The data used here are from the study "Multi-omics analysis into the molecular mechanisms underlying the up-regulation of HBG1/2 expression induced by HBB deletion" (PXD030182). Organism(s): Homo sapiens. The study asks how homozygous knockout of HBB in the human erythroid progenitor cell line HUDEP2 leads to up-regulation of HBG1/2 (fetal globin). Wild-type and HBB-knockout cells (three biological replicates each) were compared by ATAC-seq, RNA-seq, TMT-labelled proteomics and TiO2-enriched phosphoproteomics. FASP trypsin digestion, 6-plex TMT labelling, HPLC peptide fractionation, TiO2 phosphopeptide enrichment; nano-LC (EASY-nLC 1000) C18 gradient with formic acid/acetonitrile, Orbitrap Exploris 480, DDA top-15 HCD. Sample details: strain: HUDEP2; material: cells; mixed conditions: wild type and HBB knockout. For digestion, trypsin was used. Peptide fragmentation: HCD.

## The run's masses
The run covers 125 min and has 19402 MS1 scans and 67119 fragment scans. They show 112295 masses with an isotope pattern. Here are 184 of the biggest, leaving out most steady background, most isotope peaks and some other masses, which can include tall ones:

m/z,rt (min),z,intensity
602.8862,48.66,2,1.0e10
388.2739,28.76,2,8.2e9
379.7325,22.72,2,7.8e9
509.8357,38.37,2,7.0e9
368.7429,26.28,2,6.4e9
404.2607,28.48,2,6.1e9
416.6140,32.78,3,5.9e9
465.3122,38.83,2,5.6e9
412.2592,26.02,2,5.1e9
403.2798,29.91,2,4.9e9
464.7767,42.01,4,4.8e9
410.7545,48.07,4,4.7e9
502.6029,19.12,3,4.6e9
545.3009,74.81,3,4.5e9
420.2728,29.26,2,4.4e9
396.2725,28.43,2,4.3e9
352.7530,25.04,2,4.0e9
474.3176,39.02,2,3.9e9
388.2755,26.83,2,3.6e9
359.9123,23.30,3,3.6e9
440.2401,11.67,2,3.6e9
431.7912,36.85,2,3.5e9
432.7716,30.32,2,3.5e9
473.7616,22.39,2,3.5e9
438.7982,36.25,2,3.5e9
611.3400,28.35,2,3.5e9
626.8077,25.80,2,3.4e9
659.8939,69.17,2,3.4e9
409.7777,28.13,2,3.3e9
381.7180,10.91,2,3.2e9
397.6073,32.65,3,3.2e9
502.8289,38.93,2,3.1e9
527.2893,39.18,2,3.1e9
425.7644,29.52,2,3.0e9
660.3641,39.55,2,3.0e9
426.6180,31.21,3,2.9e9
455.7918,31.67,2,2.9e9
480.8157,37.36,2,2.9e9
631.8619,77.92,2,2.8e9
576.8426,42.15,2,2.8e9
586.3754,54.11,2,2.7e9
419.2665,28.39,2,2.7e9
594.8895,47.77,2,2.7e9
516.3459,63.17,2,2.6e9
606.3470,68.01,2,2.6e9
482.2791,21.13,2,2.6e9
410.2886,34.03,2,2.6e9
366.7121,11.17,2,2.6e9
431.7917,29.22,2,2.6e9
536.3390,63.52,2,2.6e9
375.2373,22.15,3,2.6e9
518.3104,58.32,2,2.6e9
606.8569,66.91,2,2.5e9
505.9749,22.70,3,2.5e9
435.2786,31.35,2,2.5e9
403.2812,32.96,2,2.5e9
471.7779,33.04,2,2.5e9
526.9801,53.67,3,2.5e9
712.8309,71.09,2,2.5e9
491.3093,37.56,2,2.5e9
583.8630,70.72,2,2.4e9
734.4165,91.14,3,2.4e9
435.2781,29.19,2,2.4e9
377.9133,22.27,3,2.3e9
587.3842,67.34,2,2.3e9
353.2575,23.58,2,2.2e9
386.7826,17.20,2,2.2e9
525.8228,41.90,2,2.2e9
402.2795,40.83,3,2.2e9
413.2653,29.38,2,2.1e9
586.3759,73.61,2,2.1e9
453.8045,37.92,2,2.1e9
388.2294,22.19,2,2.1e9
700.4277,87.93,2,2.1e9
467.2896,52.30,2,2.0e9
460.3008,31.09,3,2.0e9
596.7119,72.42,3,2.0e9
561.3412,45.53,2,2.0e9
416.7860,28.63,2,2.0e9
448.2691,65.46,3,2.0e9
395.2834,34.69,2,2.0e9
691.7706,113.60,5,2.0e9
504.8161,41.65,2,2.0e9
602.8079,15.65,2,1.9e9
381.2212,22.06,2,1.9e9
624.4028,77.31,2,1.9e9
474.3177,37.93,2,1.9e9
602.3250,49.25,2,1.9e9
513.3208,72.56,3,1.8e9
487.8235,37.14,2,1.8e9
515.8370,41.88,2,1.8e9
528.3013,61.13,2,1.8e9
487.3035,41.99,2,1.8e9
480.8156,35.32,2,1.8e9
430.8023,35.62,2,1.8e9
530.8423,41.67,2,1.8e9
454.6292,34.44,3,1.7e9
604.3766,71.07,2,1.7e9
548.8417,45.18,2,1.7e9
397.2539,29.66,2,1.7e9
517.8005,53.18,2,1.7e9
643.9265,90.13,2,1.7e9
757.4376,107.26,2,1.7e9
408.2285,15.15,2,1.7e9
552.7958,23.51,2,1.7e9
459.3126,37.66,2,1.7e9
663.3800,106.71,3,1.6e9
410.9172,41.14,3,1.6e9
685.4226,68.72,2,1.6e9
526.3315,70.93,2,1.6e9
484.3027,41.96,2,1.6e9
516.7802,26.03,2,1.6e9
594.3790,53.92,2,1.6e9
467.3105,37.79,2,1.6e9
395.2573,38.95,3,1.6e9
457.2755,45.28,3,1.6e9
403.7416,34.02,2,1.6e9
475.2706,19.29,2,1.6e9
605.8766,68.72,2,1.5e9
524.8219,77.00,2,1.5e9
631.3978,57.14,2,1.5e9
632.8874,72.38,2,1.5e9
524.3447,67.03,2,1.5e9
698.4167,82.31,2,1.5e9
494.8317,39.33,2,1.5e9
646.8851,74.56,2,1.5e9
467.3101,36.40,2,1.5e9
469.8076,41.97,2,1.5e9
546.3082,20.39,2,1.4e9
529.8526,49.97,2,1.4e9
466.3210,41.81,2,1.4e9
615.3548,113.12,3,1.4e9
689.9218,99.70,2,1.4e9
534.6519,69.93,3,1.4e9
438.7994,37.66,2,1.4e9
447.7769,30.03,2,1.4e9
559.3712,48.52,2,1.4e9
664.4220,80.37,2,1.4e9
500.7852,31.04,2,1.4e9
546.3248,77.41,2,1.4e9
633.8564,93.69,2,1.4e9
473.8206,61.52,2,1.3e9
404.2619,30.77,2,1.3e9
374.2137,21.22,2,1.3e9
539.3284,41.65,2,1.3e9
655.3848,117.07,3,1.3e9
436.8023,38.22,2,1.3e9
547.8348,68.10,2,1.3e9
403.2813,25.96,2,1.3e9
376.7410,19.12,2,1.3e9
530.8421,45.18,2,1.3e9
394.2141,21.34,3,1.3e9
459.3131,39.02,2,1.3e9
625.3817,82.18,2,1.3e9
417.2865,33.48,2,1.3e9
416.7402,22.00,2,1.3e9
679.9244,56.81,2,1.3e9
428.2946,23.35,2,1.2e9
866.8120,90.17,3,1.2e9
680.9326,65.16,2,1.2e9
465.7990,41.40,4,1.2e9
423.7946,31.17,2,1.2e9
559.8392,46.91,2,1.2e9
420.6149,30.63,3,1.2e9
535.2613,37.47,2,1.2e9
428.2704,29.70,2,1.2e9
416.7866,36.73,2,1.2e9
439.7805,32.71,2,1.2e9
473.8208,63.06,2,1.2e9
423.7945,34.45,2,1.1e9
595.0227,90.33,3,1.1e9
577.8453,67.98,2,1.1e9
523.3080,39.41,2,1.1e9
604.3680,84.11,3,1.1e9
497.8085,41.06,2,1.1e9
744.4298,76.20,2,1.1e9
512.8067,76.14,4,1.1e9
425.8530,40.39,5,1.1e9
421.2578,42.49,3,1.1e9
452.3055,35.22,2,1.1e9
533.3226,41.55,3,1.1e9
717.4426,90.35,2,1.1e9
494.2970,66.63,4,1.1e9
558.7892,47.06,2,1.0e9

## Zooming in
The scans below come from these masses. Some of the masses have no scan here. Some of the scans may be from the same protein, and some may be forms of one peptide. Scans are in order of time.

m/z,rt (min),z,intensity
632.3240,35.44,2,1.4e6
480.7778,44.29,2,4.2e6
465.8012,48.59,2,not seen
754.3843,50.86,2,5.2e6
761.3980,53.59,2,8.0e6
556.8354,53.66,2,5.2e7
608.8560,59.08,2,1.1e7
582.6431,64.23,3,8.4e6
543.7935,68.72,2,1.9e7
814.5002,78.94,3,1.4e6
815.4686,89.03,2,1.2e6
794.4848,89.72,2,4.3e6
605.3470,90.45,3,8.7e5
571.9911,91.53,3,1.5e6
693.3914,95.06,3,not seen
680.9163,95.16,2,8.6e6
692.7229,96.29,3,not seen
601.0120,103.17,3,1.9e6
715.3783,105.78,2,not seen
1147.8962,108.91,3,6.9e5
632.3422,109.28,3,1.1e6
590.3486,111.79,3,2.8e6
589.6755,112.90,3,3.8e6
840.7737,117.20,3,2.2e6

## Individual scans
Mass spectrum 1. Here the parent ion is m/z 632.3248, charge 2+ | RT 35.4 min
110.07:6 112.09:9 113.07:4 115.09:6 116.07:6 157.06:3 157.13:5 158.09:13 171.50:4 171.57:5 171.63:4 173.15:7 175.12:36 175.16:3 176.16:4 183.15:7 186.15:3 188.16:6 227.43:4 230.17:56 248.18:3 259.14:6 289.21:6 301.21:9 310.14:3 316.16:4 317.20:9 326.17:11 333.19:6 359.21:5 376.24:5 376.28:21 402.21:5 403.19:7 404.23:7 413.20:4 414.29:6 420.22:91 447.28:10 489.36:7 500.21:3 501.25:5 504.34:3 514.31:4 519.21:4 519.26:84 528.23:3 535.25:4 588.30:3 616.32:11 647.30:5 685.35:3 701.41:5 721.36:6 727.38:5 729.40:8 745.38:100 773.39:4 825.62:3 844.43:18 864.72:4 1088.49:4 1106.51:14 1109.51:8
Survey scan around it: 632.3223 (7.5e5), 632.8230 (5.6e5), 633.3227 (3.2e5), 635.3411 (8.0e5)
Potential peptides:
  (+229.16)-SSDPLDSGTR | confident
Protein: Synaptojanin-2 (SYNJ2, O15056)
What each peak is:
| m/z | ion |
|---|---|
| 745.38 | y7 |
| 420.22 | y4 |
| 519.26 | b3 |
| 230.17 | tag ion |
| 175.12 | y1 |
| 844.43 | b6 |
| 158.09 | y1-NH3 |
| 326.17 | internal-DPL |
| 616.32 | b4 |
| 317.20 | b1 |
| 112.09 | Imm-R-NH3 |
| 729.40 | b5 |
| 403.19 | y4-NH3 |
| 404.23 | b2 |
| 259.14 | y2-NH3 |
| 289.21 | a1 |
| 333.19 | y3 |
| 376.24 | a2 |
| 727.38 | y7-H2O |
| 701.41 | a5 |
| 501.25 | b3-H2O |
| 402.21 | y4-H2O |
| 413.20 | internal-SDPL |
| 316.16 | y3-NH3 |
| 535.25 | y5 |

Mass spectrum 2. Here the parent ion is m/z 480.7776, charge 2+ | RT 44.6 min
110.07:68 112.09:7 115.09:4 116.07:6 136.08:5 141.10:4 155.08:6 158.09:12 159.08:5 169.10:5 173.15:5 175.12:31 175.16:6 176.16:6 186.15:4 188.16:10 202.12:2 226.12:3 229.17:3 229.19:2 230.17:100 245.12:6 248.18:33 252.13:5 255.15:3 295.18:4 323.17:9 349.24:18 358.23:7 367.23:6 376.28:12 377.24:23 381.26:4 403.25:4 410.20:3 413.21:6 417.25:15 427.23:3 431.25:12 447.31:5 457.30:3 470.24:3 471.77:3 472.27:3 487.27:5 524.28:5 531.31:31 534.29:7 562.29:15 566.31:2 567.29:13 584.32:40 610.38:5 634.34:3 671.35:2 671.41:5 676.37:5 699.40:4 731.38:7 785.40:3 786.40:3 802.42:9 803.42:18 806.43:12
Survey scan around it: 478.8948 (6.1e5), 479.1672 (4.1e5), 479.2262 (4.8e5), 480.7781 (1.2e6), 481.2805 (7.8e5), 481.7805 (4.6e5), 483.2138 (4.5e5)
Potential peptides:
  (+229.16)-FPGPASR | confident
Protein: Histone-lysine N-methyltransferase SETD1A (SETD1A, O15047)
What each peak is:
| m/z | ion |
|---|---|
| 230.17 | tag ion |
| 584.32 | y6 |
| 531.31 | b3 |
| 175.12 | y1 |
| 377.24 | b1 |
| 349.24 | a1 |
| 567.29 | y6-NH3 |
| 158.09 | y1-NH3 |
| 323.17 | internal-PGPA |
| 112.09 | Imm-R-NH3 |
| 413.21 | y4-NH3 |
| 245.12 | y2-NH3 |
| 487.27 | y5 |
| 671.41 | a5 |
| 252.13 | internal-PGP |
| 699.40 | b5 |
| 410.20 | internal-PGPAS |
| 470.24 | y5-NH3 |
| 226.12 | internal-GPA |
| 471.77 | precursor-H2O^2+ |
| 566.31 | y6-H2O |

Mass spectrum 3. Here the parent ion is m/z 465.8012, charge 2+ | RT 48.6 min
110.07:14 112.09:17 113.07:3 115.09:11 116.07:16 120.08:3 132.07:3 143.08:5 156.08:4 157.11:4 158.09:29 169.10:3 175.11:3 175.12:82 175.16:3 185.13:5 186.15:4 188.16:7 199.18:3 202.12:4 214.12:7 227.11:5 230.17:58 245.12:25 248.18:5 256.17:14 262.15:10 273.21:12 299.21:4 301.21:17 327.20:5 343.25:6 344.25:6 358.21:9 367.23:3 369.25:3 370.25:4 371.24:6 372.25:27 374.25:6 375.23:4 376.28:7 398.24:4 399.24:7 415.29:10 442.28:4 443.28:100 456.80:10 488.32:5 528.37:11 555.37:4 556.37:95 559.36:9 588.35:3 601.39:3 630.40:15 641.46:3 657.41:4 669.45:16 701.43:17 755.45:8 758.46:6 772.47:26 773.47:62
Potential peptides:
  (+229.16)-AAAILSR | possible
  (+229.16)-AAALISR | possible
Protein: Gastric inhibitory polypeptide receptor (GIPR, P48546) (or a close relative)
What each peak is for the first candidate:
| m/z | ion |
|---|---|
| 443.28 | b3 |
| 556.37 | b4 |
| 175.12 | y1 |
| 230.17 | tag ion |
| 158.09 | y1-NH3 |
| 372.25 | b2 |
| 245.12 | y2-NH3 |
| 301.21 | b1 |
| 112.09 | Imm-R-NH3 |
| 669.45 | b5 |
| 630.40 | y6 |
| 256.17 | internal-AAI |
| 273.21 | a1 |
| 528.37 | a4 |
| 115.09 | internal-AA-CO |
| 262.15 | y2 |
| 456.80 | precursor-H2O^2+ |
| 415.29 | a3 |
| 559.36 | y5 |
| 358.21 | y3-NH3 |
| 344.25 | a2 |
| 488.32 | y4 |
| 185.13 | internal-AI |
| 143.08 | internal-AA |
| 157.11 | y1-H2O |
| 375.23 | y3 |
| 369.25 | internal-AAIL |
| 641.46 | a5 |

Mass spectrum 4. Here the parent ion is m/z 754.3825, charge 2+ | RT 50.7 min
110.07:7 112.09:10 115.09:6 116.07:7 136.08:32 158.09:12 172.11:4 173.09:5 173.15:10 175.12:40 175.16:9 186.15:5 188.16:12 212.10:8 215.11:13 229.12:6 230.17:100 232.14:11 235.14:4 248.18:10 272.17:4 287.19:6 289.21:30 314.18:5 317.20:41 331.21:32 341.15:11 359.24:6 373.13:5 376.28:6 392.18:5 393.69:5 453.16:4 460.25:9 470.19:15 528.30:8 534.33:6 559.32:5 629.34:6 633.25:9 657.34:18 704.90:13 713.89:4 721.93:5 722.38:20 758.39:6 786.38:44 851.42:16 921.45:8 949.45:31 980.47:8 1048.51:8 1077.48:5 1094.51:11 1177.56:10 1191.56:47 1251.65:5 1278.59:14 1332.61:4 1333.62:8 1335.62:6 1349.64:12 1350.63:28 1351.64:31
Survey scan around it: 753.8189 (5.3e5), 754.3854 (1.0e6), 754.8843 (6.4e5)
Potential peptides:
  (+229.16)-SPNEEYVEVGR | confident
Protein: cAMP-dependent protein kinase type I-beta regulatory subunit (PRKAR1B, P31321)
What each peak is:
| m/z | ion |
|---|---|
| 230.17 | tag ion |
| 1191.56 | y10 |
| 786.38 | b5 |
| 317.20 | b1 |
| 175.12 | y1 |
| 136.08 | Imm-Y |
| 331.21 | y3 |
| 949.45 | b6 |
| 289.21 | a1 |
| 722.38 | y6 |
| 657.34 | b4 |
| 851.42 | y7 |
| 470.19 | internal-PNEE |
| 215.11 | y2-NH3 |
| 158.09 | y1-NH3 |
| 341.15 | internal-PNE |
| 1094.51 | y9 |
| 232.14 | y2 |
| 112.09 | Imm-R-NH3 |
| 1177.56 | b8 |
| 633.25 | internal-PNEEY |
| 460.25 | y4 |
| 921.45 | a6 |
| 212.10 | internal-PN |
| 980.47 | y8 |
| 1048.51 | b7 |
| 528.30 | b3 |
| 629.34 | a4 |
| 229.12 | internal-VE |
| 758.39 | a5 |
| 392.18 | internal-EYV |
| 373.13 | internal-NEE |
| 1077.48 | y9-NH3 |
| 559.32 | y5 |
| 314.18 | y3-NH3 |

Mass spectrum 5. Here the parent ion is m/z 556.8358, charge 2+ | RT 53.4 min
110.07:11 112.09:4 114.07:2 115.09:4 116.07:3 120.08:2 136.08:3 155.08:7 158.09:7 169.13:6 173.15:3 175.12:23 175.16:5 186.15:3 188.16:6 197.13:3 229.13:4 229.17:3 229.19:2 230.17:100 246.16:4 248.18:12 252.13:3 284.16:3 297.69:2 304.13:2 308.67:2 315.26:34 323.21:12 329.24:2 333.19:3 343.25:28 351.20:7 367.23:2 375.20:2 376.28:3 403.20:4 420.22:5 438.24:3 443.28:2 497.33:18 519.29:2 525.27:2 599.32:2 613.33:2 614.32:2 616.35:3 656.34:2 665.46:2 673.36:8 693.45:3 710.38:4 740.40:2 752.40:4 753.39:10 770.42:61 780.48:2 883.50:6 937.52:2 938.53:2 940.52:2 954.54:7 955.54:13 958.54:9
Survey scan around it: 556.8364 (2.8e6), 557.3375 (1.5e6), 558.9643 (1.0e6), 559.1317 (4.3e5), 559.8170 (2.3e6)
Potential peptides:
  (+229.16)-LPGPVSSAR | confident
Protein: UPF0488 protein C8orf33 (C8orf33, Q9H7E9)
What each peak is:
| m/z | ion |
|---|---|
| 230.17 | tag ion |
| 770.42 | y8 |
| 315.26 | a1 |
| 343.25 | b1 |
| 175.12 | y1 |
| 497.33 | b3 |
| 753.39 | y8-NH3 |
| 673.36 | y7 |
| 158.09 | y1-NH3 |
| 351.20 | internal-PGPV |
| 155.08 | internal-PG |
| 169.13 | internal-PV-CO |
| 420.22 | y4 |
| 752.40 | y8-H2O |
| 229.13 | y2-NH3 |
| 246.16 | y2 |
| 112.09 | Imm-R-NH3 |
| 403.20 | y4-NH3 |
| 616.35 | y6 |
| 333.19 | y3 |
| 438.24 | internal-PGPVS |
| 252.13 | internal-PGP |
| 693.45 | b5 |
| 284.16 | internal-PVS |
| 197.13 | internal-PV |
| 780.48 | b6 |
| 665.46 | a5 |
| 599.32 | y6-NH3 |
| 656.34 | y7-NH3 |
| 525.27 | internal-PGPVSS |
| 519.29 | y5 |
| 308.67 | y6^2+ |

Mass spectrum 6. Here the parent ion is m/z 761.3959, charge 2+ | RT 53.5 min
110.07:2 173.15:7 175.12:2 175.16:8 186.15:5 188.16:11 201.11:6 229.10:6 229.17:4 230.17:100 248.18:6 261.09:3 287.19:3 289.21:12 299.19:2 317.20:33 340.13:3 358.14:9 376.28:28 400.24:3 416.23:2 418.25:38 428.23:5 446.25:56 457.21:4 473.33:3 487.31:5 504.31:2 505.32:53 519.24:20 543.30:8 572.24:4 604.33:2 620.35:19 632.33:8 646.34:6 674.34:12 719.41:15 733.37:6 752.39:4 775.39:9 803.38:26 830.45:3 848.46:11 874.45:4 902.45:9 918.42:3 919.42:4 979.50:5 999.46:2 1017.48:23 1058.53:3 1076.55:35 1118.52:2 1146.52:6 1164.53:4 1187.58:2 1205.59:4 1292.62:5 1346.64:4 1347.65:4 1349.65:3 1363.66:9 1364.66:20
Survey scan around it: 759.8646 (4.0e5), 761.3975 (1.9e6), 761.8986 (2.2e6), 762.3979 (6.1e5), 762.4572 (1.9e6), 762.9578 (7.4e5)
Potential peptides:
  (+229.16)-SEPMEVDEK(+229.16) | confident
Protein: CREB-binding protein (CREBBP, Q92793)
What each peak is:
| m/z | ion |
|---|---|
| 230.17 | tag ion |
| 446.25 | b2 |
| 505.32 | y2 |
| 418.25 | a2 |
| 1076.55 | y7 |
| 317.20 | b1 |
| 376.28 | y1 |
| 803.38 | b5 |
| 1017.48 | b7 |
| 620.35 | y3 |
| 719.41 | y4 |
| 674.34 | b4 |
| 289.21 | a1 |
| 848.46 | y5 |
| 775.39 | a5 |
| 358.14 | internal-EPM |
| 902.45 | b6 |
| 543.30 | b3 |
| 1146.52 | b8 |
| 646.34 | a4 |
| 229.10 | internal-PM |
| 201.11 | internal-PM-CO |
| 428.23 | b2-H2O |
| 487.31 | y2-H2O |
| 979.50 | y6 |
| 457.21 | internal-PMEV |
| 572.24 | internal-PMEVD |
| 752.39 | precursor-H2O^2+ |
| 1205.59 | y8 |
| 874.45 | a6 |
| 261.09 | internal-ME |
| 340.13 | internal-EPM-H2O |
| 830.45 | y5-H2O |
| 1058.53 | y7-H2O |
| 1187.58 | y8-H2O |
| 1118.52 | a8 |
| 999.46 | b7-H2O |

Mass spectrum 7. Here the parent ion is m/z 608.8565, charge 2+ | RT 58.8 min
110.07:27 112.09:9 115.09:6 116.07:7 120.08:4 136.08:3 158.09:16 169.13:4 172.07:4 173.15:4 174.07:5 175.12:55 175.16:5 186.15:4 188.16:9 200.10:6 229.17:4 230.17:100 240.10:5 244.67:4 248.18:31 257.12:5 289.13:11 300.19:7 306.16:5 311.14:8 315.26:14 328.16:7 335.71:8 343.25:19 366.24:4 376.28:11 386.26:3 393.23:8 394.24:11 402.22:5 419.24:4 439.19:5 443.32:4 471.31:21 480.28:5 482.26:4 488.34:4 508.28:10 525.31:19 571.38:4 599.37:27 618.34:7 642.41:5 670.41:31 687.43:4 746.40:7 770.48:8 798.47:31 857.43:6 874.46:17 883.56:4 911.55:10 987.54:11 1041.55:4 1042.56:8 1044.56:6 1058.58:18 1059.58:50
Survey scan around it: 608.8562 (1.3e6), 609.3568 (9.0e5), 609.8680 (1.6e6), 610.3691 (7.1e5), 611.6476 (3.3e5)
Potential peptides:
  (+229.16)-LQQAQLMR | confident
Protein: CREB-binding protein (CREBBP, Q92793)
What each peak is:
| m/z | ion |
|---|---|
| 230.17 | tag ion |
| 175.12 | y1 |
| 798.47 | b5 |
| 670.41 | b4 |
| 599.37 | b3 |
| 471.31 | b2 |
| 343.25 | b1 |
| 874.46 | y7 |
| 158.09 | y1-NH3 |
| 315.26 | a1 |
| 289.13 | y2-NH3 |
| 911.55 | b6 |
| 112.09 | Imm-R-NH3 |
| 770.48 | a5 |
| 328.16 | internal-QQA |
| 746.40 | y6 |
| 618.34 | y5 |
| 857.43 | y7-NH3 |
| 306.16 | y2 |
| 402.22 | y3-NH3 |
| 642.41 | a4 |
| 419.24 | y3 |
| 443.32 | a2 |
| 571.38 | a3 |
| 883.56 | a6 |

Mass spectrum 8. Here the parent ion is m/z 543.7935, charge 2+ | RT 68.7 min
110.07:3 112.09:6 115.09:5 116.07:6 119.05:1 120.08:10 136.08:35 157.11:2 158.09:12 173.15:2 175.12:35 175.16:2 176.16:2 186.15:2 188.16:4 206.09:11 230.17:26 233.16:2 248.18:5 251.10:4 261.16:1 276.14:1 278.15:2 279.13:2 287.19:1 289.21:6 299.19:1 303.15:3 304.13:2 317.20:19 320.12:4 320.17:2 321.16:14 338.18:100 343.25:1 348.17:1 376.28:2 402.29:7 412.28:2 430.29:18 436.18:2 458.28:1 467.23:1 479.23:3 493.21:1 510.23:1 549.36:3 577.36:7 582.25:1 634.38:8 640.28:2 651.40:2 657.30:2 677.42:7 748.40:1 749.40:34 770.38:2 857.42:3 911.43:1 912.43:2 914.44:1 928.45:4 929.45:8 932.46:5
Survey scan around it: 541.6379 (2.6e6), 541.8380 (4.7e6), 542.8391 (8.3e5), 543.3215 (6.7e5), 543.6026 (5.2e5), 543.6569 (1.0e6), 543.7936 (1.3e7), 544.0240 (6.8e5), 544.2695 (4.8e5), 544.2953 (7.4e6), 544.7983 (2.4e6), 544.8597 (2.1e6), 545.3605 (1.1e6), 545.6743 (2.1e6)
Potential peptides:
  (+229.16)-SLFGDYR | confident
Protein: UPF0488 protein C8orf33 (C8orf33, Q9H7E9)
What each peak is:
| m/z | ion |
|---|---|
| 338.18 | y2 |
| 136.08 | Imm-Y |
| 175.12 | y1 |
| 749.40 | b5 |
| 230.17 | tag ion |
| 317.20 | b1 |
| 430.29 | b2 |
| 321.16 | y2-NH3 |
| 158.09 | y1-NH3 |
| 120.08 | Imm-F |
| 634.38 | b4 |
| 402.29 | a2 |
| 577.36 | b3 |
| 112.09 | Imm-R-NH3 |
| 289.21 | a1 |
| 320.12 | internal-FGD |
| 549.36 | a3 |
| 657.30 | y5 |
| 770.38 | y6 |
| 233.16 | internal-LF-CO |
| 640.28 | y5-NH3 |
| 412.28 | b2-H2O |
| 157.11 | y1-H2O |
| 320.17 | y2-H2O |
| 436.18 | y3-NH3 |
| 493.21 | y4-NH3 |
| 261.16 | internal-LF |
| 510.23 | y4 |

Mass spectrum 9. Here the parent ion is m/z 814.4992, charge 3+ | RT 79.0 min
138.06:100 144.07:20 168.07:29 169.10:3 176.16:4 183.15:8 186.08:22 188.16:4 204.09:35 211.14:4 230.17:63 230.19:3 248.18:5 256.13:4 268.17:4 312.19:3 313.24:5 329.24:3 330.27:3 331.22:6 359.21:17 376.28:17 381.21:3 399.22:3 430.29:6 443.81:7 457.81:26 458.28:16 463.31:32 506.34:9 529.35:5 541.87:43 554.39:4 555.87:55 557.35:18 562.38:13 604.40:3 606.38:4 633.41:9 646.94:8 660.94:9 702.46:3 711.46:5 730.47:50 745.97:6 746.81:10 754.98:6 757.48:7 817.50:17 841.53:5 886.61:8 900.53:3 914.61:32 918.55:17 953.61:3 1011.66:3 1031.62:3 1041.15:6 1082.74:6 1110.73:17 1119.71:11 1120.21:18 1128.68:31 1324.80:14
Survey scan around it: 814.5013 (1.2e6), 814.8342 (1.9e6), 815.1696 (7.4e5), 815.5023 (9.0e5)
Potential peptides:
  (+229.16)-EVVK(+229.16)PVPITSPAVSK(+229.16), carrying O-linked sugar of composition HexNAc1 (+203.079 Da) at an undetermined site | probable
Protein: PDZ and LIM domain protein 5 (PDLIM5, Q96HC4)
What each peak is:
| m/z | ion |
|---|---|
| 138.06 | HexNAc fragment |
| 230.17 | tag ion |
| 555.87 | b6^2+ |
| 730.47 | y5 |
| 204.09 | HexNAc |
| 914.61 | b4 |
| 463.31 | y2 |
| 1128.68 | y9 |
| 168.07 | HexNAc-2H2O |
| 457.81 | b4^2+ |
| 186.08 | HexNAc-H2O |
| 144.07 | HexNAc fragment |
| 557.35 | b3 |
| 1120.21 | Y0^2+ M+1 |
| 817.50 | y6 |
| 359.21 | b1 |
| 376.28 | y1 |
| 918.55 | y7 |
| 1110.73 | b6 |
| 1324.80 | y11 |
| 562.38 | y3 |
| 1119.71 | Y0^2+ |
| 746.81 | Y0^3+ |
| 633.41 | y4 |
| 506.34 | b5^2+ |
| 660.94 | b8^2+ |
| 886.61 | a4 |
| 183.15 | internal-PI-CO |
| 1082.74 | a6 |
| 430.29 | a2 |
| 331.22 | a1 |
| 745.97 | b10-H2O^2+ |
| 754.98 | b10^2+ |
| 711.46 | b9^2+ |
| 529.35 | a3 |
| 841.53 | y12^2+ |
| 211.14 | internal-PI |
| 268.17 | internal-PAV |
| 256.13 | internal-SPA |
| 554.39 | internal-VK(+229.16)P |
| 1011.66 | b5 |
| 702.46 | b9-H2O^2+ |
| 604.40 | b7^2+ |
| 399.22 | internal-PITS |
| 169.10 | internal-PA |
| 900.53 | y7-H2O |
| 312.19 | internal-PIT |
| 1031.62 | y8 |

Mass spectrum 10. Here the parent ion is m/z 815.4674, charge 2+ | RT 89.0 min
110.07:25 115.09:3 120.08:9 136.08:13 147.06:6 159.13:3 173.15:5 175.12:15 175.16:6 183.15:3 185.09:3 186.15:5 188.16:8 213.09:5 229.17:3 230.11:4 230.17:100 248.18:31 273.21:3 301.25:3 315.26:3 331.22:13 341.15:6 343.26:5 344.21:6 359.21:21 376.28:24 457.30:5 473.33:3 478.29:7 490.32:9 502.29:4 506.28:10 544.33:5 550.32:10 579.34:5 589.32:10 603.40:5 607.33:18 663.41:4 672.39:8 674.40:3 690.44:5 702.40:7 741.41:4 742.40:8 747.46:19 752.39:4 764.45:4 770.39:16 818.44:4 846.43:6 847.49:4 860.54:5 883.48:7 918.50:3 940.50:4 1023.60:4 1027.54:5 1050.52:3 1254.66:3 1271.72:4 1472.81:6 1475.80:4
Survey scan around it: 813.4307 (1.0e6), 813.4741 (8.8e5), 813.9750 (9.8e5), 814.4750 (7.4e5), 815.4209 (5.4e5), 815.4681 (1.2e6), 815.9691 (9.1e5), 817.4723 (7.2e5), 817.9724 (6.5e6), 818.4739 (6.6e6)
Potential peptides:
  (+229.16)-EFTYIGSLNK(+229.16) | confident
Protein: PR domain zinc finger protein 2 (PRDM2, Q13029)
What each peak is:
| m/z | ion |
|---|---|
| 230.17 | tag ion |
| 376.28 | y1 |
| 359.21 | b1 |
| 747.46 | y5 |
| 607.33 | b3 |
| 770.39 | b4 |
| 331.22 | a1 |
| 136.08 | Imm-Y |
| 506.28 | b2 |
| 589.32 | b3-H2O |
| 490.32 | y2 |
| 120.08 | Imm-F |
| 742.40 | a4 |
| 883.48 | b5 |
| 478.29 | a2 |
| 579.34 | a3 |
| 860.54 | y6 |
| 1027.54 | b7 |
| 690.44 | y4 |
| 603.40 | y3 |
| 1023.60 | y7 |
| 1271.72 | y9 |
| 752.39 | b4-H2O |
| 940.50 | b6 |
| 1254.66 | b9 |

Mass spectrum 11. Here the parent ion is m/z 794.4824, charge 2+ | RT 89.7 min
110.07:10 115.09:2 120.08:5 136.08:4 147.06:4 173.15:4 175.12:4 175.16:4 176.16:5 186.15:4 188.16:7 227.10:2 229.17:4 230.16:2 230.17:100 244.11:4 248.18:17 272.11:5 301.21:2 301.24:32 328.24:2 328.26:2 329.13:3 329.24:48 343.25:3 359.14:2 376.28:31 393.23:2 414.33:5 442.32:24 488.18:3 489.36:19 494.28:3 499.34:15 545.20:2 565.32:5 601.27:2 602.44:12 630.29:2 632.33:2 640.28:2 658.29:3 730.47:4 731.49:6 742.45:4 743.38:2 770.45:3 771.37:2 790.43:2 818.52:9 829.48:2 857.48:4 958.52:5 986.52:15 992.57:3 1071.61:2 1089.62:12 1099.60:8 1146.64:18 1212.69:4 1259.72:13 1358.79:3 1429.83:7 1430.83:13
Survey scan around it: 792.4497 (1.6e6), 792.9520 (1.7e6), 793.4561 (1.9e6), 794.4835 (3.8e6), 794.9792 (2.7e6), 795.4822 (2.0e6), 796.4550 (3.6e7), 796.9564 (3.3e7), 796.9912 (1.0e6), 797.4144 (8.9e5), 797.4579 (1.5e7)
Potential peptides:
  [+229.1629]-VLGPC[+71.0371]SEILK[+229.1629] | probable
Protein: cAMP-dependent protein kinase type I-beta regulatory subunit (PRKAR1B, P31321)
What each peak is:
| m/z | ion |
|---|---|
| 230.17 | tag ion |
| 329.24 | b1 |
| 301.24 | a1 |
| 376.28 | y1 |
| 442.32 | b2 |
| 489.36 | y2 |
| 1146.64 | y8 |
| 499.34 | b3 |
| 986.52 | b7 |
| 1259.72 | y9 |
| 602.44 | y3 |
| 1089.62 | y7 |
| 818.52 | y5 |
| 1099.60 | b8 |
| 731.49 | y4 |
| 414.33 | a2 |
| 958.52 | a7 |
| 272.11 | internal-PC[+71.0371] |
| 1212.69 | b9 |
| 244.11 | internal-PC[+71.0371]-CO |
| 742.45 | a5 |
| 857.48 | b6 |
| 488.18 | internal-PC[+71.0371]SE |
| 992.57 | y6 |
| 770.45 | b5 |
| 329.13 | internal-GPC[+71.0371] |
| 359.14 | internal-PC[+71.0371]S |
| 1071.61 | y7-H2O |
| 601.27 | internal-PC[+71.0371]SEI |
| 829.48 | a6 |

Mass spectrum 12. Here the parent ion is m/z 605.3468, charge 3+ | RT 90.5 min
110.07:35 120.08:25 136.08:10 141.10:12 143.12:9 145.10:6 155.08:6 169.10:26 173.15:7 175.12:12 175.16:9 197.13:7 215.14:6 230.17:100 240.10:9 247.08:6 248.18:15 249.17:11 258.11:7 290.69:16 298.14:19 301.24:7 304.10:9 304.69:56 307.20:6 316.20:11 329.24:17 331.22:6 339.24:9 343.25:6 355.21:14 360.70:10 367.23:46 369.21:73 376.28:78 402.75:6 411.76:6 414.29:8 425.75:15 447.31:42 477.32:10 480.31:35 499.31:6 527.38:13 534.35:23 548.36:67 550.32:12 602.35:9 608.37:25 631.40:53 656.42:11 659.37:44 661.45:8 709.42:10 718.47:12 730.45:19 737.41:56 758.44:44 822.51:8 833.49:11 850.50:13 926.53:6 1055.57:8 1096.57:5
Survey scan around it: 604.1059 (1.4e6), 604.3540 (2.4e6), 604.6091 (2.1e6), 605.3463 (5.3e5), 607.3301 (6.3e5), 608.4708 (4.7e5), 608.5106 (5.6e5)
Potential peptides:
  (+229.16)-HLQELMDGLTAK(+229.16) | confident
Protein: DNA topoisomerase I, mitochondrial (TOP1MT, Q969P6)
What each peak is:
| m/z | ion |
|---|---|
| 230.17 | tag ion |
| 376.28 | y1 |
| 369.21 | b4^2+ |
| 548.36 | y3 |
| 737.41 | b4 |
| 304.69 | b3^2+ |
| 367.23 | b1 |
| 447.31 | y2 |
| 110.07 | Imm-H |
| 480.31 | b2 |
| 608.37 | b3 |
| 425.75 | b5^2+ |
| 850.50 | b5 |
| 718.47 | y5 |
| 833.49 | y6 |
| 360.70 | b4-NH3^2+ |
| 709.42 | a4 |
| 339.24 | a1 |
| 304.10 | internal-MDG |
| 240.10 | internal-QE-H2O |
| 822.51 | a5 |
| 661.45 | y4 |
| 197.13 | internal-LT-H2O |
| 258.11 | internal-QE |
| 247.08 | internal-MD |
| 215.14 | internal-LT |
| 1096.57 | b7 |
Likely co-fragmented peptide: (+229.16)-VWSGVPAEMPGTK(+229.16)/3 at m/z 606.34, with y2 477.32, y3 534.35, b3 602.35, y4 631.40, b4 659.37, b5 758.44, b7 926.53, b8 1055.57

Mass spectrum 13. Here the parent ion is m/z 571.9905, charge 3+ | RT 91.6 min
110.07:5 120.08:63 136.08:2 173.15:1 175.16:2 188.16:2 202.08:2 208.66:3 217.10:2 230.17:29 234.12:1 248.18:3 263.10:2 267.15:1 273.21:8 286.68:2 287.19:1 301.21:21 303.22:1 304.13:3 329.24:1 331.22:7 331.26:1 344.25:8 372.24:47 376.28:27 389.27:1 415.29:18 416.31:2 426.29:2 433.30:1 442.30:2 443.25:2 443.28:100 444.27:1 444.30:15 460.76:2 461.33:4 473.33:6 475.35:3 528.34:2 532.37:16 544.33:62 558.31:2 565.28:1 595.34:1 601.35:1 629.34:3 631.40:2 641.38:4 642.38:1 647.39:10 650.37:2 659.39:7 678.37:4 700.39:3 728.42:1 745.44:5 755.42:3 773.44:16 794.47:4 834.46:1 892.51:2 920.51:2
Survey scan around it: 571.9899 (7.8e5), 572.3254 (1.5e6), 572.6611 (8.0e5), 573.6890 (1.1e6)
Potential peptides:
  (+229.16)-TIQSNFFDGVK(+229.16) | confident
Protein: Synaptojanin-2 (SYNJ2, O15056)
What each peak is:
| m/z | ion |
|---|---|
| 120.08 | Imm-F |
| 230.17 | tag ion |
| 376.28 | y1 |
| 532.37 | y3 |
| 773.44 | b5 |
| 444.30 | b2 |
| 647.39 | y4 |
| 331.22 | b1 |
| 659.39 | b4 |
| 745.44 | a5 |
| 641.38 | b4-H2O |
| 794.47 | y5 |
| 755.42 | b5-H2O |
| 475.35 | y2 |
| 416.31 | a2 |
| 892.51 | a6 |
| 920.51 | b6 |
| 631.40 | a4 |
| 426.29 | b2-H2O |
| 303.22 | a1 |

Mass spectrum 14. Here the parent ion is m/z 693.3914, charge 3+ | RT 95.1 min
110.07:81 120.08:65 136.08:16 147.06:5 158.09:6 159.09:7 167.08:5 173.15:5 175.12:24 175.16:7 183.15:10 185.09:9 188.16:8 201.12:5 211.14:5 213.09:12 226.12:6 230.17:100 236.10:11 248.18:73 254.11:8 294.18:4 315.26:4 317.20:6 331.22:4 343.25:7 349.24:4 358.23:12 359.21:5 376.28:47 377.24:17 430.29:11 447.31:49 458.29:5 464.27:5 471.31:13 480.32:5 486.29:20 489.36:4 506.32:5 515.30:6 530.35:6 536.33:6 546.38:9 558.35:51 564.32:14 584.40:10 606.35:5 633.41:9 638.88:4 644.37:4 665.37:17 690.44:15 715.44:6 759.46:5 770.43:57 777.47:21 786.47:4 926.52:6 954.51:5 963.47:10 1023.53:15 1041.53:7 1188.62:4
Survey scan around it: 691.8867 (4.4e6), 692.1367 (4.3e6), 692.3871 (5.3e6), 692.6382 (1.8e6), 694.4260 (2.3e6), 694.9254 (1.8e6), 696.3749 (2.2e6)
Potential peptides:
  (+229.16)-SLQPDPSSFISGSVAK(+229.16) | confident
Protein: RalBP1-associated Eps domain-containing protein 2 (REPS2, Q8NFH8)
What each peak is:
| m/z | ion |
|---|---|
| 230.17 | tag ion |
| 120.08 | Imm-F |
| 770.43 | b5 |
| 558.35 | b3 |
| 447.31 | y2 |
| 376.28 | y1 |
| 777.47 | y6 |
| 1023.53 | b8-H2O |
| 690.44 | y5 |
| 430.29 | b2 |
| 546.38 | y3 |
| 633.41 | y4 |
| 530.35 | a3 |
| 317.20 | b1 |
| 926.52 | a7 |
| 759.46 | y6-H2O |
| 954.51 | b7 |
| 1188.62 | b9 |

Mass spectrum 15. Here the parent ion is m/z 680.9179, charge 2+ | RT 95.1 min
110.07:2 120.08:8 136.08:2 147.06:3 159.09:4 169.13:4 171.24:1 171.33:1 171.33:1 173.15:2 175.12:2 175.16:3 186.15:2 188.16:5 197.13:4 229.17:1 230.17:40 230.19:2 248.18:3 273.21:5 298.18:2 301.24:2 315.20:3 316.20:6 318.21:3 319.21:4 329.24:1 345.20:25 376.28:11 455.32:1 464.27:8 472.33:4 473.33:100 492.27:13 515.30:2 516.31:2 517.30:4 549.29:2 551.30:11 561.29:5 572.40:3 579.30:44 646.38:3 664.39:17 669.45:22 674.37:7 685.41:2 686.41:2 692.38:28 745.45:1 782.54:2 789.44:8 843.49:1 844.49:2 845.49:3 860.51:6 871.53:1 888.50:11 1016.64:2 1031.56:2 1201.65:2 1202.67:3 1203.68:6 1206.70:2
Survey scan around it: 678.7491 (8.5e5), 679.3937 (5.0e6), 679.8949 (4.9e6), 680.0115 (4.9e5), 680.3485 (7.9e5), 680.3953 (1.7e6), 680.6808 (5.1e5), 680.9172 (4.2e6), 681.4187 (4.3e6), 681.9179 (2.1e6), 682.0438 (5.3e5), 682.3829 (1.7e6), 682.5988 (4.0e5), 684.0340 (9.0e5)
Potential peptides:
  (+229.16)-DFSLPVPK(+229.16) | confident
Protein: Histone-lysine N-methyltransferase SETD1A (SETD1A, O15047)
What each peak is:
| m/z | ion |
|---|---|
| 473.33 | y2 |
| 579.30 | b3 |
| 230.17 | tag ion |
| 692.38 | b4 |
| 345.20 | b1 |
| 669.45 | y4 |
| 664.39 | a4 |
| 492.27 | b2 |
| 376.28 | y1 |
| 551.30 | a3 |
| 888.50 | b6 |
| 120.08 | Imm-F |
| 789.44 | b5 |
| 464.27 | a2 |
| 674.37 | b4-H2O |
| 860.51 | a6 |
| 561.29 | b3-H2O |
| 169.13 | internal-PV-CO |
| 197.13 | internal-PV |
| 572.40 | y3 |
| 782.54 | y5 |
| 298.18 | internal-SLP |
| 1016.64 | y7 |
| 455.32 | y2-H2O |

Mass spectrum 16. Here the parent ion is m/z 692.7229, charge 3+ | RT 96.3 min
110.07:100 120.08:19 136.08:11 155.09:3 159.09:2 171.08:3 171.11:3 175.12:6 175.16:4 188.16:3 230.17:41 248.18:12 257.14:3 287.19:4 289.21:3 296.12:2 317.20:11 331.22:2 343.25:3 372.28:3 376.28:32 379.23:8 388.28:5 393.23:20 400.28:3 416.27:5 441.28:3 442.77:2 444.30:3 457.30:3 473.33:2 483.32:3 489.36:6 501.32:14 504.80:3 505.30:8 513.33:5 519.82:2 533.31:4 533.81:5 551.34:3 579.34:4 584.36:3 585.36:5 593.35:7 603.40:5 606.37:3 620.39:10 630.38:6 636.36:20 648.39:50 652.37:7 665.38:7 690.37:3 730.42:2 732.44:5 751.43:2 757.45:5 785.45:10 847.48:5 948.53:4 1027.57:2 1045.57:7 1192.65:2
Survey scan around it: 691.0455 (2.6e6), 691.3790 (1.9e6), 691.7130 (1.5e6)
Potential peptides:
  (+229.16)-GLTFHVFPTDENIK(+229.16) | confident
Protein: THAP domain-containing protein 6 (THAP6, Q8TBB0)
What each peak is:
| m/z | ion |
|---|---|
| 110.07 | Imm-H |
| 648.39 | b4 |
| 230.17 | tag ion |
| 376.28 | y1 |
| 393.23 | b5^2+ |
| 120.08 | Imm-F |
| 501.32 | b3 |
| 785.45 | b5 |
| 620.39 | a4 |
| 1045.57 | y7 |
| 489.36 | y2 |
| 630.38 | b4-H2O |
| 732.44 | y4 |
| 757.45 | a5 |
| 847.48 | y5 |
| 603.40 | y3 |
| 287.19 | b1 |
| 948.53 | y6 |
| 400.28 | b2 |
| 483.32 | b3-H2O |
| 372.28 | a2 |
| 442.77 | b6^2+ |
| 473.33 | a3 |
| 1027.57 | y7-H2O |
| 1192.65 | y8 |

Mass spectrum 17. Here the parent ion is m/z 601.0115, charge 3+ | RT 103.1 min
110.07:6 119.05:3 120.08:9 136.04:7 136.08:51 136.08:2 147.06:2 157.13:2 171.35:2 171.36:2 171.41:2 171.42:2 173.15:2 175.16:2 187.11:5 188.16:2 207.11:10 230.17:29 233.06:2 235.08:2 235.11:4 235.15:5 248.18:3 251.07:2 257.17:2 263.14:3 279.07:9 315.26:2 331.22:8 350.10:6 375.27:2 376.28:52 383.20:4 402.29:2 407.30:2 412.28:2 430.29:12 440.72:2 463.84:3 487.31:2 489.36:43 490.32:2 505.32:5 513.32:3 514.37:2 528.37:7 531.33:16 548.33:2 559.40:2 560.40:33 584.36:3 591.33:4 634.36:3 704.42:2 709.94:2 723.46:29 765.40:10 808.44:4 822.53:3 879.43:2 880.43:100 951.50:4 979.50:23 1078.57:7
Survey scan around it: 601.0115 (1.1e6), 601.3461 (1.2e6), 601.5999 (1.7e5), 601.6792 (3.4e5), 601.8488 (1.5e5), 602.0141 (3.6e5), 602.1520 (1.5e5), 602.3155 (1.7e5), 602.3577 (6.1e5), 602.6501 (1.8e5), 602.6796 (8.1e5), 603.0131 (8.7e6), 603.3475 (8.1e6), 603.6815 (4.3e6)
Potential peptides:
  (+229.16)-TVTAM(+31.99)DVVYALK(+229.16) | probable
Protein: Histone H4 (H4C1, P62805)
What each peak is:
| m/z | ion |
|---|---|
| 880.43 | b6 |
| 376.28 | y1 |
| 136.08 | Imm-Y |
| 489.36 | y2 |
| 560.40 | y3 |
| 230.17 | tag ion |
| 723.46 | y4 |
| 979.50 | b7 |
| 531.33 | b3 |
| 430.29 | b2 |
| 765.40 | b5 |
| 207.11 | internal-YA-CO |
| 279.07 | internal-M(+31.99)D |
| 331.22 | b1 |
| 1078.57 | b8 |
| 350.10 | internal-AM(+31.99)D |
| 235.15 | internal-VY-CO |
| 951.50 | a7 |
| 235.11 | internal-YA |
| 822.53 | y5 |
| 513.32 | b3-H2O |
| 263.14 | internal-VY |
| 584.36 | b4-H2O |
| 235.08 | internal-AM(+31.99) |
| 402.29 | a2 |
| 251.07 | internal-M(+31.99)D-CO |
| 412.28 | b2-H2O |

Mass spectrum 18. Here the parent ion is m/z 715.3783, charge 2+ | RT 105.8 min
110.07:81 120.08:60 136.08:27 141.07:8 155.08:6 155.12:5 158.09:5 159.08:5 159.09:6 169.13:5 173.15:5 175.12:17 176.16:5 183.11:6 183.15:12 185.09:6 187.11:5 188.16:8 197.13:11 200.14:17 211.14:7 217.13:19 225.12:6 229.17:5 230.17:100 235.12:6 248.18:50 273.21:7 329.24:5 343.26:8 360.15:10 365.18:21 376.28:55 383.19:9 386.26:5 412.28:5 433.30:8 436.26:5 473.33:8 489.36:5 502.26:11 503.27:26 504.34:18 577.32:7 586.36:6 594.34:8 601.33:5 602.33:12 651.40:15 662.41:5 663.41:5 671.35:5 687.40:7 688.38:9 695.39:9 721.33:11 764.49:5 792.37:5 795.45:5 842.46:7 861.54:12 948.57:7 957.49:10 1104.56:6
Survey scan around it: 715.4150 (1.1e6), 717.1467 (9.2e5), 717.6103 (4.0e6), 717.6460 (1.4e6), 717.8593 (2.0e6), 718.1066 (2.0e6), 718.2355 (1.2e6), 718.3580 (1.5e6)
Potential peptides: not identified

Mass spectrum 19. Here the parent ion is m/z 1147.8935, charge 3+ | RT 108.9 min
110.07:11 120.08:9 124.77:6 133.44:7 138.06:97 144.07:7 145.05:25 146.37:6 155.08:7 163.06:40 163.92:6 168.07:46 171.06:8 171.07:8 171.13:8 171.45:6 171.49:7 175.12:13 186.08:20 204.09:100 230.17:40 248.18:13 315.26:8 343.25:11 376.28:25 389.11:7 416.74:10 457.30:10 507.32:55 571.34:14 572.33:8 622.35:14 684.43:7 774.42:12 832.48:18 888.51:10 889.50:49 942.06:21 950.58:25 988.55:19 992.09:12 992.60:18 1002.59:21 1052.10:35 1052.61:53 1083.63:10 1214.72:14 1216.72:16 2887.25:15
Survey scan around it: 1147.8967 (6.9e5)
Potential peptides:
  (+229.16)-LNN(+1540.53)ITIIGPLDMK(+229.16) isolated at M+1 | probable
Protein: Transmembrane protein 106B (TMEM106B, Q9NUM4)
What each peak is:
| m/z | ion |
|---|---|
| 204.09 | HexNAc |
| 138.06 | HexNAc fragment |
| 507.32 | y2 |
| 1052.61 | Y1^2+ M+1 |
| 889.50 | y6 |
| 168.07 | HexNAc-2H2O |
| 230.17 | tag ion |
| 1052.10 | Y1^2+ |
| 950.58 | Y0^2+ |
| 376.28 | y1 |
| 1002.59 | y7 |
| 186.08 | HexNAc-H2O |
| 832.48 | y5 |
| 1216.72 | y9 |
| 571.34 | b3 |
| 622.35 | y3 |
| 343.25 | b1 |
| 416.74 | y5^2+ |
| 457.30 | b2 |
| 315.26 | a1 |
| 684.43 | b4 |
| 155.08 | internal-GP |
| 144.07 | HexNAc fragment |

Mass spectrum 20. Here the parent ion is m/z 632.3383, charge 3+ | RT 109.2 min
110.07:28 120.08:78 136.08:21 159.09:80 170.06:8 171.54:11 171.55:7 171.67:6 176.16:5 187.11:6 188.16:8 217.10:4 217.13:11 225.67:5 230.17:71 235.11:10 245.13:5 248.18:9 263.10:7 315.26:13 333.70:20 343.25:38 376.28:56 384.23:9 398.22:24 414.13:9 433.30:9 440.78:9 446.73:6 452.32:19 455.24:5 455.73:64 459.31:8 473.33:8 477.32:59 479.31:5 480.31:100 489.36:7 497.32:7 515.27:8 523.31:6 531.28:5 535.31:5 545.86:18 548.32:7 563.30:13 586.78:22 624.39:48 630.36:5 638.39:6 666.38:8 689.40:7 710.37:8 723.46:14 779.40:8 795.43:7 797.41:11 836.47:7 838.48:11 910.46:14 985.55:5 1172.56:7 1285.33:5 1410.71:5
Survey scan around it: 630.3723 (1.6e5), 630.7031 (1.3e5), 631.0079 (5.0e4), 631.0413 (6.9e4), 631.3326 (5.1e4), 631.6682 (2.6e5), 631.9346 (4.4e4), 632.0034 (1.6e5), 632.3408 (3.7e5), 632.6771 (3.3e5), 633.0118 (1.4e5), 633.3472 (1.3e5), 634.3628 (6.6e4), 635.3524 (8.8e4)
Potential peptides:
  (+229.16)-LHWEDFDVFTK(+229.16) | probable
Protein: Synaptojanin-2 (SYNJ2, O15056)
What each peak is:
| m/z | ion |
|---|---|
| 480.31 | b2 |
| 159.09 | Imm-W |
| 120.08 | Imm-F |
| 230.17 | tag ion |
| 455.73 | b5^2+ |
| 477.32 | y2 |
| 376.28 | y1 |
| 624.39 | y3 |
| 343.25 | b1 |
| 110.07 | Imm-H |
| 398.22 | b4^2+ |
| 586.78 | b7^2+ |
| 333.70 | b3^2+ |
| 452.32 | a2 |
| 723.46 | y4 |
| 910.46 | b5 |
| 315.26 | a1 |
| 838.48 | y5 |
| 235.11 | internal-DF-CO |
| 459.31 | y2-H2O |
| 666.38 | b3 |
| 1172.56 | b7 |
| 795.43 | b4 |
| 263.10 | internal-DF |
| 446.73 | b5-H2O^2+ |
| 638.39 | a3 |
| 985.55 | y6 |

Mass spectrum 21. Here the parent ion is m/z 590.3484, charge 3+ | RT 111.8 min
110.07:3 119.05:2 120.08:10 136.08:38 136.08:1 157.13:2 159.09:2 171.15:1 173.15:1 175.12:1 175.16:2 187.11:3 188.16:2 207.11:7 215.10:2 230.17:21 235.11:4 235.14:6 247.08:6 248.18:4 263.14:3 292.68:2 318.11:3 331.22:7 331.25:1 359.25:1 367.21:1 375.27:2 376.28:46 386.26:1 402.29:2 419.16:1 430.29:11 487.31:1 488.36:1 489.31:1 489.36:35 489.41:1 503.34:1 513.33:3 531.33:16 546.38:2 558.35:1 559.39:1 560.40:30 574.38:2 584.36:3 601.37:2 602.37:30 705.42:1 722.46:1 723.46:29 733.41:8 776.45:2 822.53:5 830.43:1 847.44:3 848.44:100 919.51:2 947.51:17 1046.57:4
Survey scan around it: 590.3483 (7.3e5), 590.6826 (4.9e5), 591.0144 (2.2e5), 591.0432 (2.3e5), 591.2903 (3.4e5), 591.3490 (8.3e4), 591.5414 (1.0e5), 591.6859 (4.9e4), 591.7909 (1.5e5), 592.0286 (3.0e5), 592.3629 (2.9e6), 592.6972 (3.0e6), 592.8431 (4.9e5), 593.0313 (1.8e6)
Against scan 17, the neutral mass is about 31.99 Da lighter. The peaks in common include that scan's b1, b2, b3, y1, y2, y3, y4 and y5. Moved by the same mass: that scan's b5 to 733.41, b6 to 848.44, b7 to 947.51, b8 to 1046.57.
Potential peptides:
  (+229.16)-TVTAMDVVYALK(+229.16) | confident
Protein: Histone H4 (H4C1, P62805)
What each peak is:
| m/z | ion |
|---|---|
| 848.44 | b6 |
| 376.28 | y1 |
| 136.08 | Imm-Y |
| 489.36 | y2 |
| 602.37 | b4 |
| 560.40 | y3 |
| 723.46 | y4 |
| 230.17 | tag ion |
| 947.51 | b7 |
| 531.33 | b3 |
| 430.29 | b2 |
| 733.41 | b5 |
| 331.22 | b1 |
| 207.11 | internal-YA-CO |
| 235.14 | internal-VY-CO |
| 247.08 | internal-MD |
| 822.53 | y5 |
| 1046.57 | b8 |
| 235.11 | internal-YA |
| 187.11 | internal-DV-CO |
| 513.33 | b3-H2O |
| 584.36 | b4-H2O |
| 318.11 | internal-AMD |
| 263.14 | internal-VY |
| 919.51 | a7 |
| 574.38 | a4 |
| 402.29 | a2 |
| 215.10 | internal-DV |
| 830.43 | b6-H2O |
| 705.42 | a5 |
| 419.16 | internal-TAMD |
| 359.25 | y1-NH3 |
| 503.34 | a3 |

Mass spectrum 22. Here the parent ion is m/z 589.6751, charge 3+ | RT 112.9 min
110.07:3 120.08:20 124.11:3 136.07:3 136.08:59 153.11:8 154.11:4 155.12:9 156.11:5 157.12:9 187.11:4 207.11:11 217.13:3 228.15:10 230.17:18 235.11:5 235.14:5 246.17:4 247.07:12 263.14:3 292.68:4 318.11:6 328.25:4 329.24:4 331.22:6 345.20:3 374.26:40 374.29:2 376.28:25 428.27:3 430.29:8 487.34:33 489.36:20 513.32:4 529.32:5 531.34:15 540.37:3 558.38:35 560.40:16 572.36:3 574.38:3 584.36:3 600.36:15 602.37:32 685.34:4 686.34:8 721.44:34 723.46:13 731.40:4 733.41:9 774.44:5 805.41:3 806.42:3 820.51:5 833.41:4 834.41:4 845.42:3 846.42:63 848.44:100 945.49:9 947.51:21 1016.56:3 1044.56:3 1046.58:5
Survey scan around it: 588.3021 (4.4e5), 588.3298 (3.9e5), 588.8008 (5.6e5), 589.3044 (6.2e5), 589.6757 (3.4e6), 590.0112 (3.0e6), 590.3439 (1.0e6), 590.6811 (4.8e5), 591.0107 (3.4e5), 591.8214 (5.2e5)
Potential peptides: unidentified

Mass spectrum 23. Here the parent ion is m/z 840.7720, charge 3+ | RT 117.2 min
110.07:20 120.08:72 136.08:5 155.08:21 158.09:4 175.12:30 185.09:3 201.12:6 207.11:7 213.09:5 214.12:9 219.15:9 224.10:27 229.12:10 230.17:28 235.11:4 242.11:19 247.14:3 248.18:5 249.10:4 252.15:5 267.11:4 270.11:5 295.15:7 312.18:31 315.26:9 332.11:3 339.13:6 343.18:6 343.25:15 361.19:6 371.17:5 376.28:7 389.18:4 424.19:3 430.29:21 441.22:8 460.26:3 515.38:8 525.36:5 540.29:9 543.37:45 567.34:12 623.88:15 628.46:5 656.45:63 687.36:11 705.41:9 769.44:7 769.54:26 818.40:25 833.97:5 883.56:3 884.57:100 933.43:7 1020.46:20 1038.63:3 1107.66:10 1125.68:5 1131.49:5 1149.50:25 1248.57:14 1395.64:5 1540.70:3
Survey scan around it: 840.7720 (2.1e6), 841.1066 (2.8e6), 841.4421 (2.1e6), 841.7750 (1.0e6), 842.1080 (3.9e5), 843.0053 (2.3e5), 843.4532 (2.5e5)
Potential peptides:
  (+229.16)-ISLLLDPGSFVESDMFVEHR | confident
Protein: Propionyl-CoA carboxylase beta chain, mitochondrial (PCCB, P05166)
What each peak is:
| m/z | ion |
|---|---|
| 884.57 | b6 |
| 120.08 | Imm-F |
| 656.45 | b4 |
| 543.37 | b3 |
| 312.18 | y2 |
| 175.12 | y1 |
| 230.17 | tag ion |
| 224.10 | internal-PGS-H2O |
| 769.54 | b5 |
| 1149.50 | y9 |
| 818.40 | y6 |
| 155.08 | internal-PG |
| 430.29 | b2 |
| 1020.46 | y8 |
| 110.07 | Imm-H |
| 242.11 | internal-PGS |
| 343.25 | b1 |
| 1248.57 | y10 |
| 687.36 | y5 |
| 229.12 | internal-LD |
| 1107.66 | b9-H2O |
| 315.26 | a1 |
| 219.15 | internal-FV-CO |
| 540.29 | y4 |
| 515.38 | a3 |
| 441.22 | y3 |
| 295.15 | y2-NH3 |
| 207.11 | internal-SF-CO |
| 933.43 | y7 |
| 201.12 | internal-SL |
| 525.36 | b3-H2O |
| 270.11 | internal-DPG |
| 213.09 | internal-DP |
| 628.46 | a4 |
| 1131.49 | y9-H2O |
| 1395.64 | y11 |
| 1125.68 | b9 |
| 389.18 | internal-PGSF |
| 267.11 | internal-EH |
| 235.11 | internal-SF |
| 249.10 | internal-EH-H2O |
| 158.09 | y1-NH3 |
| 424.19 | y3-NH3 |
| 247.14 | internal-FV |
| 1038.63 | b8 |
| 332.11 | internal-ESD |
| 185.09 | internal-DP-CO |

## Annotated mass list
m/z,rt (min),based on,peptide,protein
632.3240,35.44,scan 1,(+229.16)-SSDPLDSGTR,SYNJ2
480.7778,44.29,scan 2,(+229.16)-FPGPASR,SETD1A
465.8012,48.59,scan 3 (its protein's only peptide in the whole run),(+229.16)-AAAILSR (I or L uncertain),GIPR (or a close relative) (rests on one peptide)
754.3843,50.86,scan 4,(+229.16)-SPNEEYVEVGR,PRKAR1B
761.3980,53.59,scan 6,(+229.16)-SEPMEVDEK(+229.16),CREBBP
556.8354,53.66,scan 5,(+229.16)-LPGPVSSAR,C8orf33
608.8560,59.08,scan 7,(+229.16)-LQQAQLMR,CREBBP
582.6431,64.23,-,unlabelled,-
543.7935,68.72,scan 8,(+229.16)-SLFGDYR,C8orf33
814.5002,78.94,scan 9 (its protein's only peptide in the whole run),"(+229.16)-EVVK(+229.16)PVPITSPAVSK(+229.16), carrying O-linked sugar of composition HexNAc1 (+203.079 Da) at an undetermined site",PDLIM5 (rests on one peptide)
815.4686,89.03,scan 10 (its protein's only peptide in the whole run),(+229.16)-EFTYIGSLNK(+229.16),PRDM2 (rests on one peptide)
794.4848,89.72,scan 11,[+229.1629]-VLGPC[+71.0371]SEILK[+229.1629],PRKAR1B
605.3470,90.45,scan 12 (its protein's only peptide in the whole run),(+229.16)-HLQELMDGLTAK(+229.16),TOP1MT (rests on one peptide)
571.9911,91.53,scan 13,(+229.16)-TIQSNFFDGVK(+229.16),SYNJ2
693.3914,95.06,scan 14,(+229.16)-SLQPDPSSFISGSVAK(+229.16),REPS2
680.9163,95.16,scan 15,(+229.16)-DFSLPVPK(+229.16),SETD1A
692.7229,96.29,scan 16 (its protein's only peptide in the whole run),(+229.16)-GLTFHVFPTDENIK(+229.16),THAP6 (rests on one peptide)
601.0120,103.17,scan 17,(+229.16)-TVTAM(+31.99)DVVYALK(+229.16),H4C1
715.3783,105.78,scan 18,unlabelled,-
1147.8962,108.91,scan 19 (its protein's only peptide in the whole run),(+229.16)-LNN(+1540.53)ITIIGPLDMK(+229.16) isolated at M+1,TMEM106B (rests on one peptide)
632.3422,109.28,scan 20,(+229.16)-LHWEDFDVFTK(+229.16),SYNJ2
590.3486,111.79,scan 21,(+229.16)-TVTAMDVVYALK(+229.16),H4C1
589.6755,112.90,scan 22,unlabelled,-
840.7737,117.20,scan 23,(+229.16)-ISLLLDPGSFVESDMFVEHR,PCCB

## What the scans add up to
- Scans 1, 13 and 20: 3 peptides of Synaptojanin-2 (SYNJ2, O15056). These scans cover residues 359-369, 467-477 and 1433-1442 of its 1496 residues.
- Scans 2 and 15: 2 peptides of Histone-lysine N-methyltransferase SETD1A (SETD1A, O15047). These scans cover residues 73-80 and 1191-1197 of its 1707 residues.
- Scans 4 and 11: 2 peptides of cAMP-dependent protein kinase type I-beta regulatory subunit (PRKAR1B, P31321). These scans cover residues 307-317 and 358-367 of its 381 residues.
- Scans 5 and 8: 2 peptides of UPF0488 protein C8orf33 (C8orf33, Q9H7E9). These scans cover residues 28-36 and 161-167 of its 229 residues.
- Scans 6 and 7: 2 peptides of CREB-binding protein (CREBBP, Q92793). These scans cover residues 1043-1051 and 1859-1866 of its 2442 residues.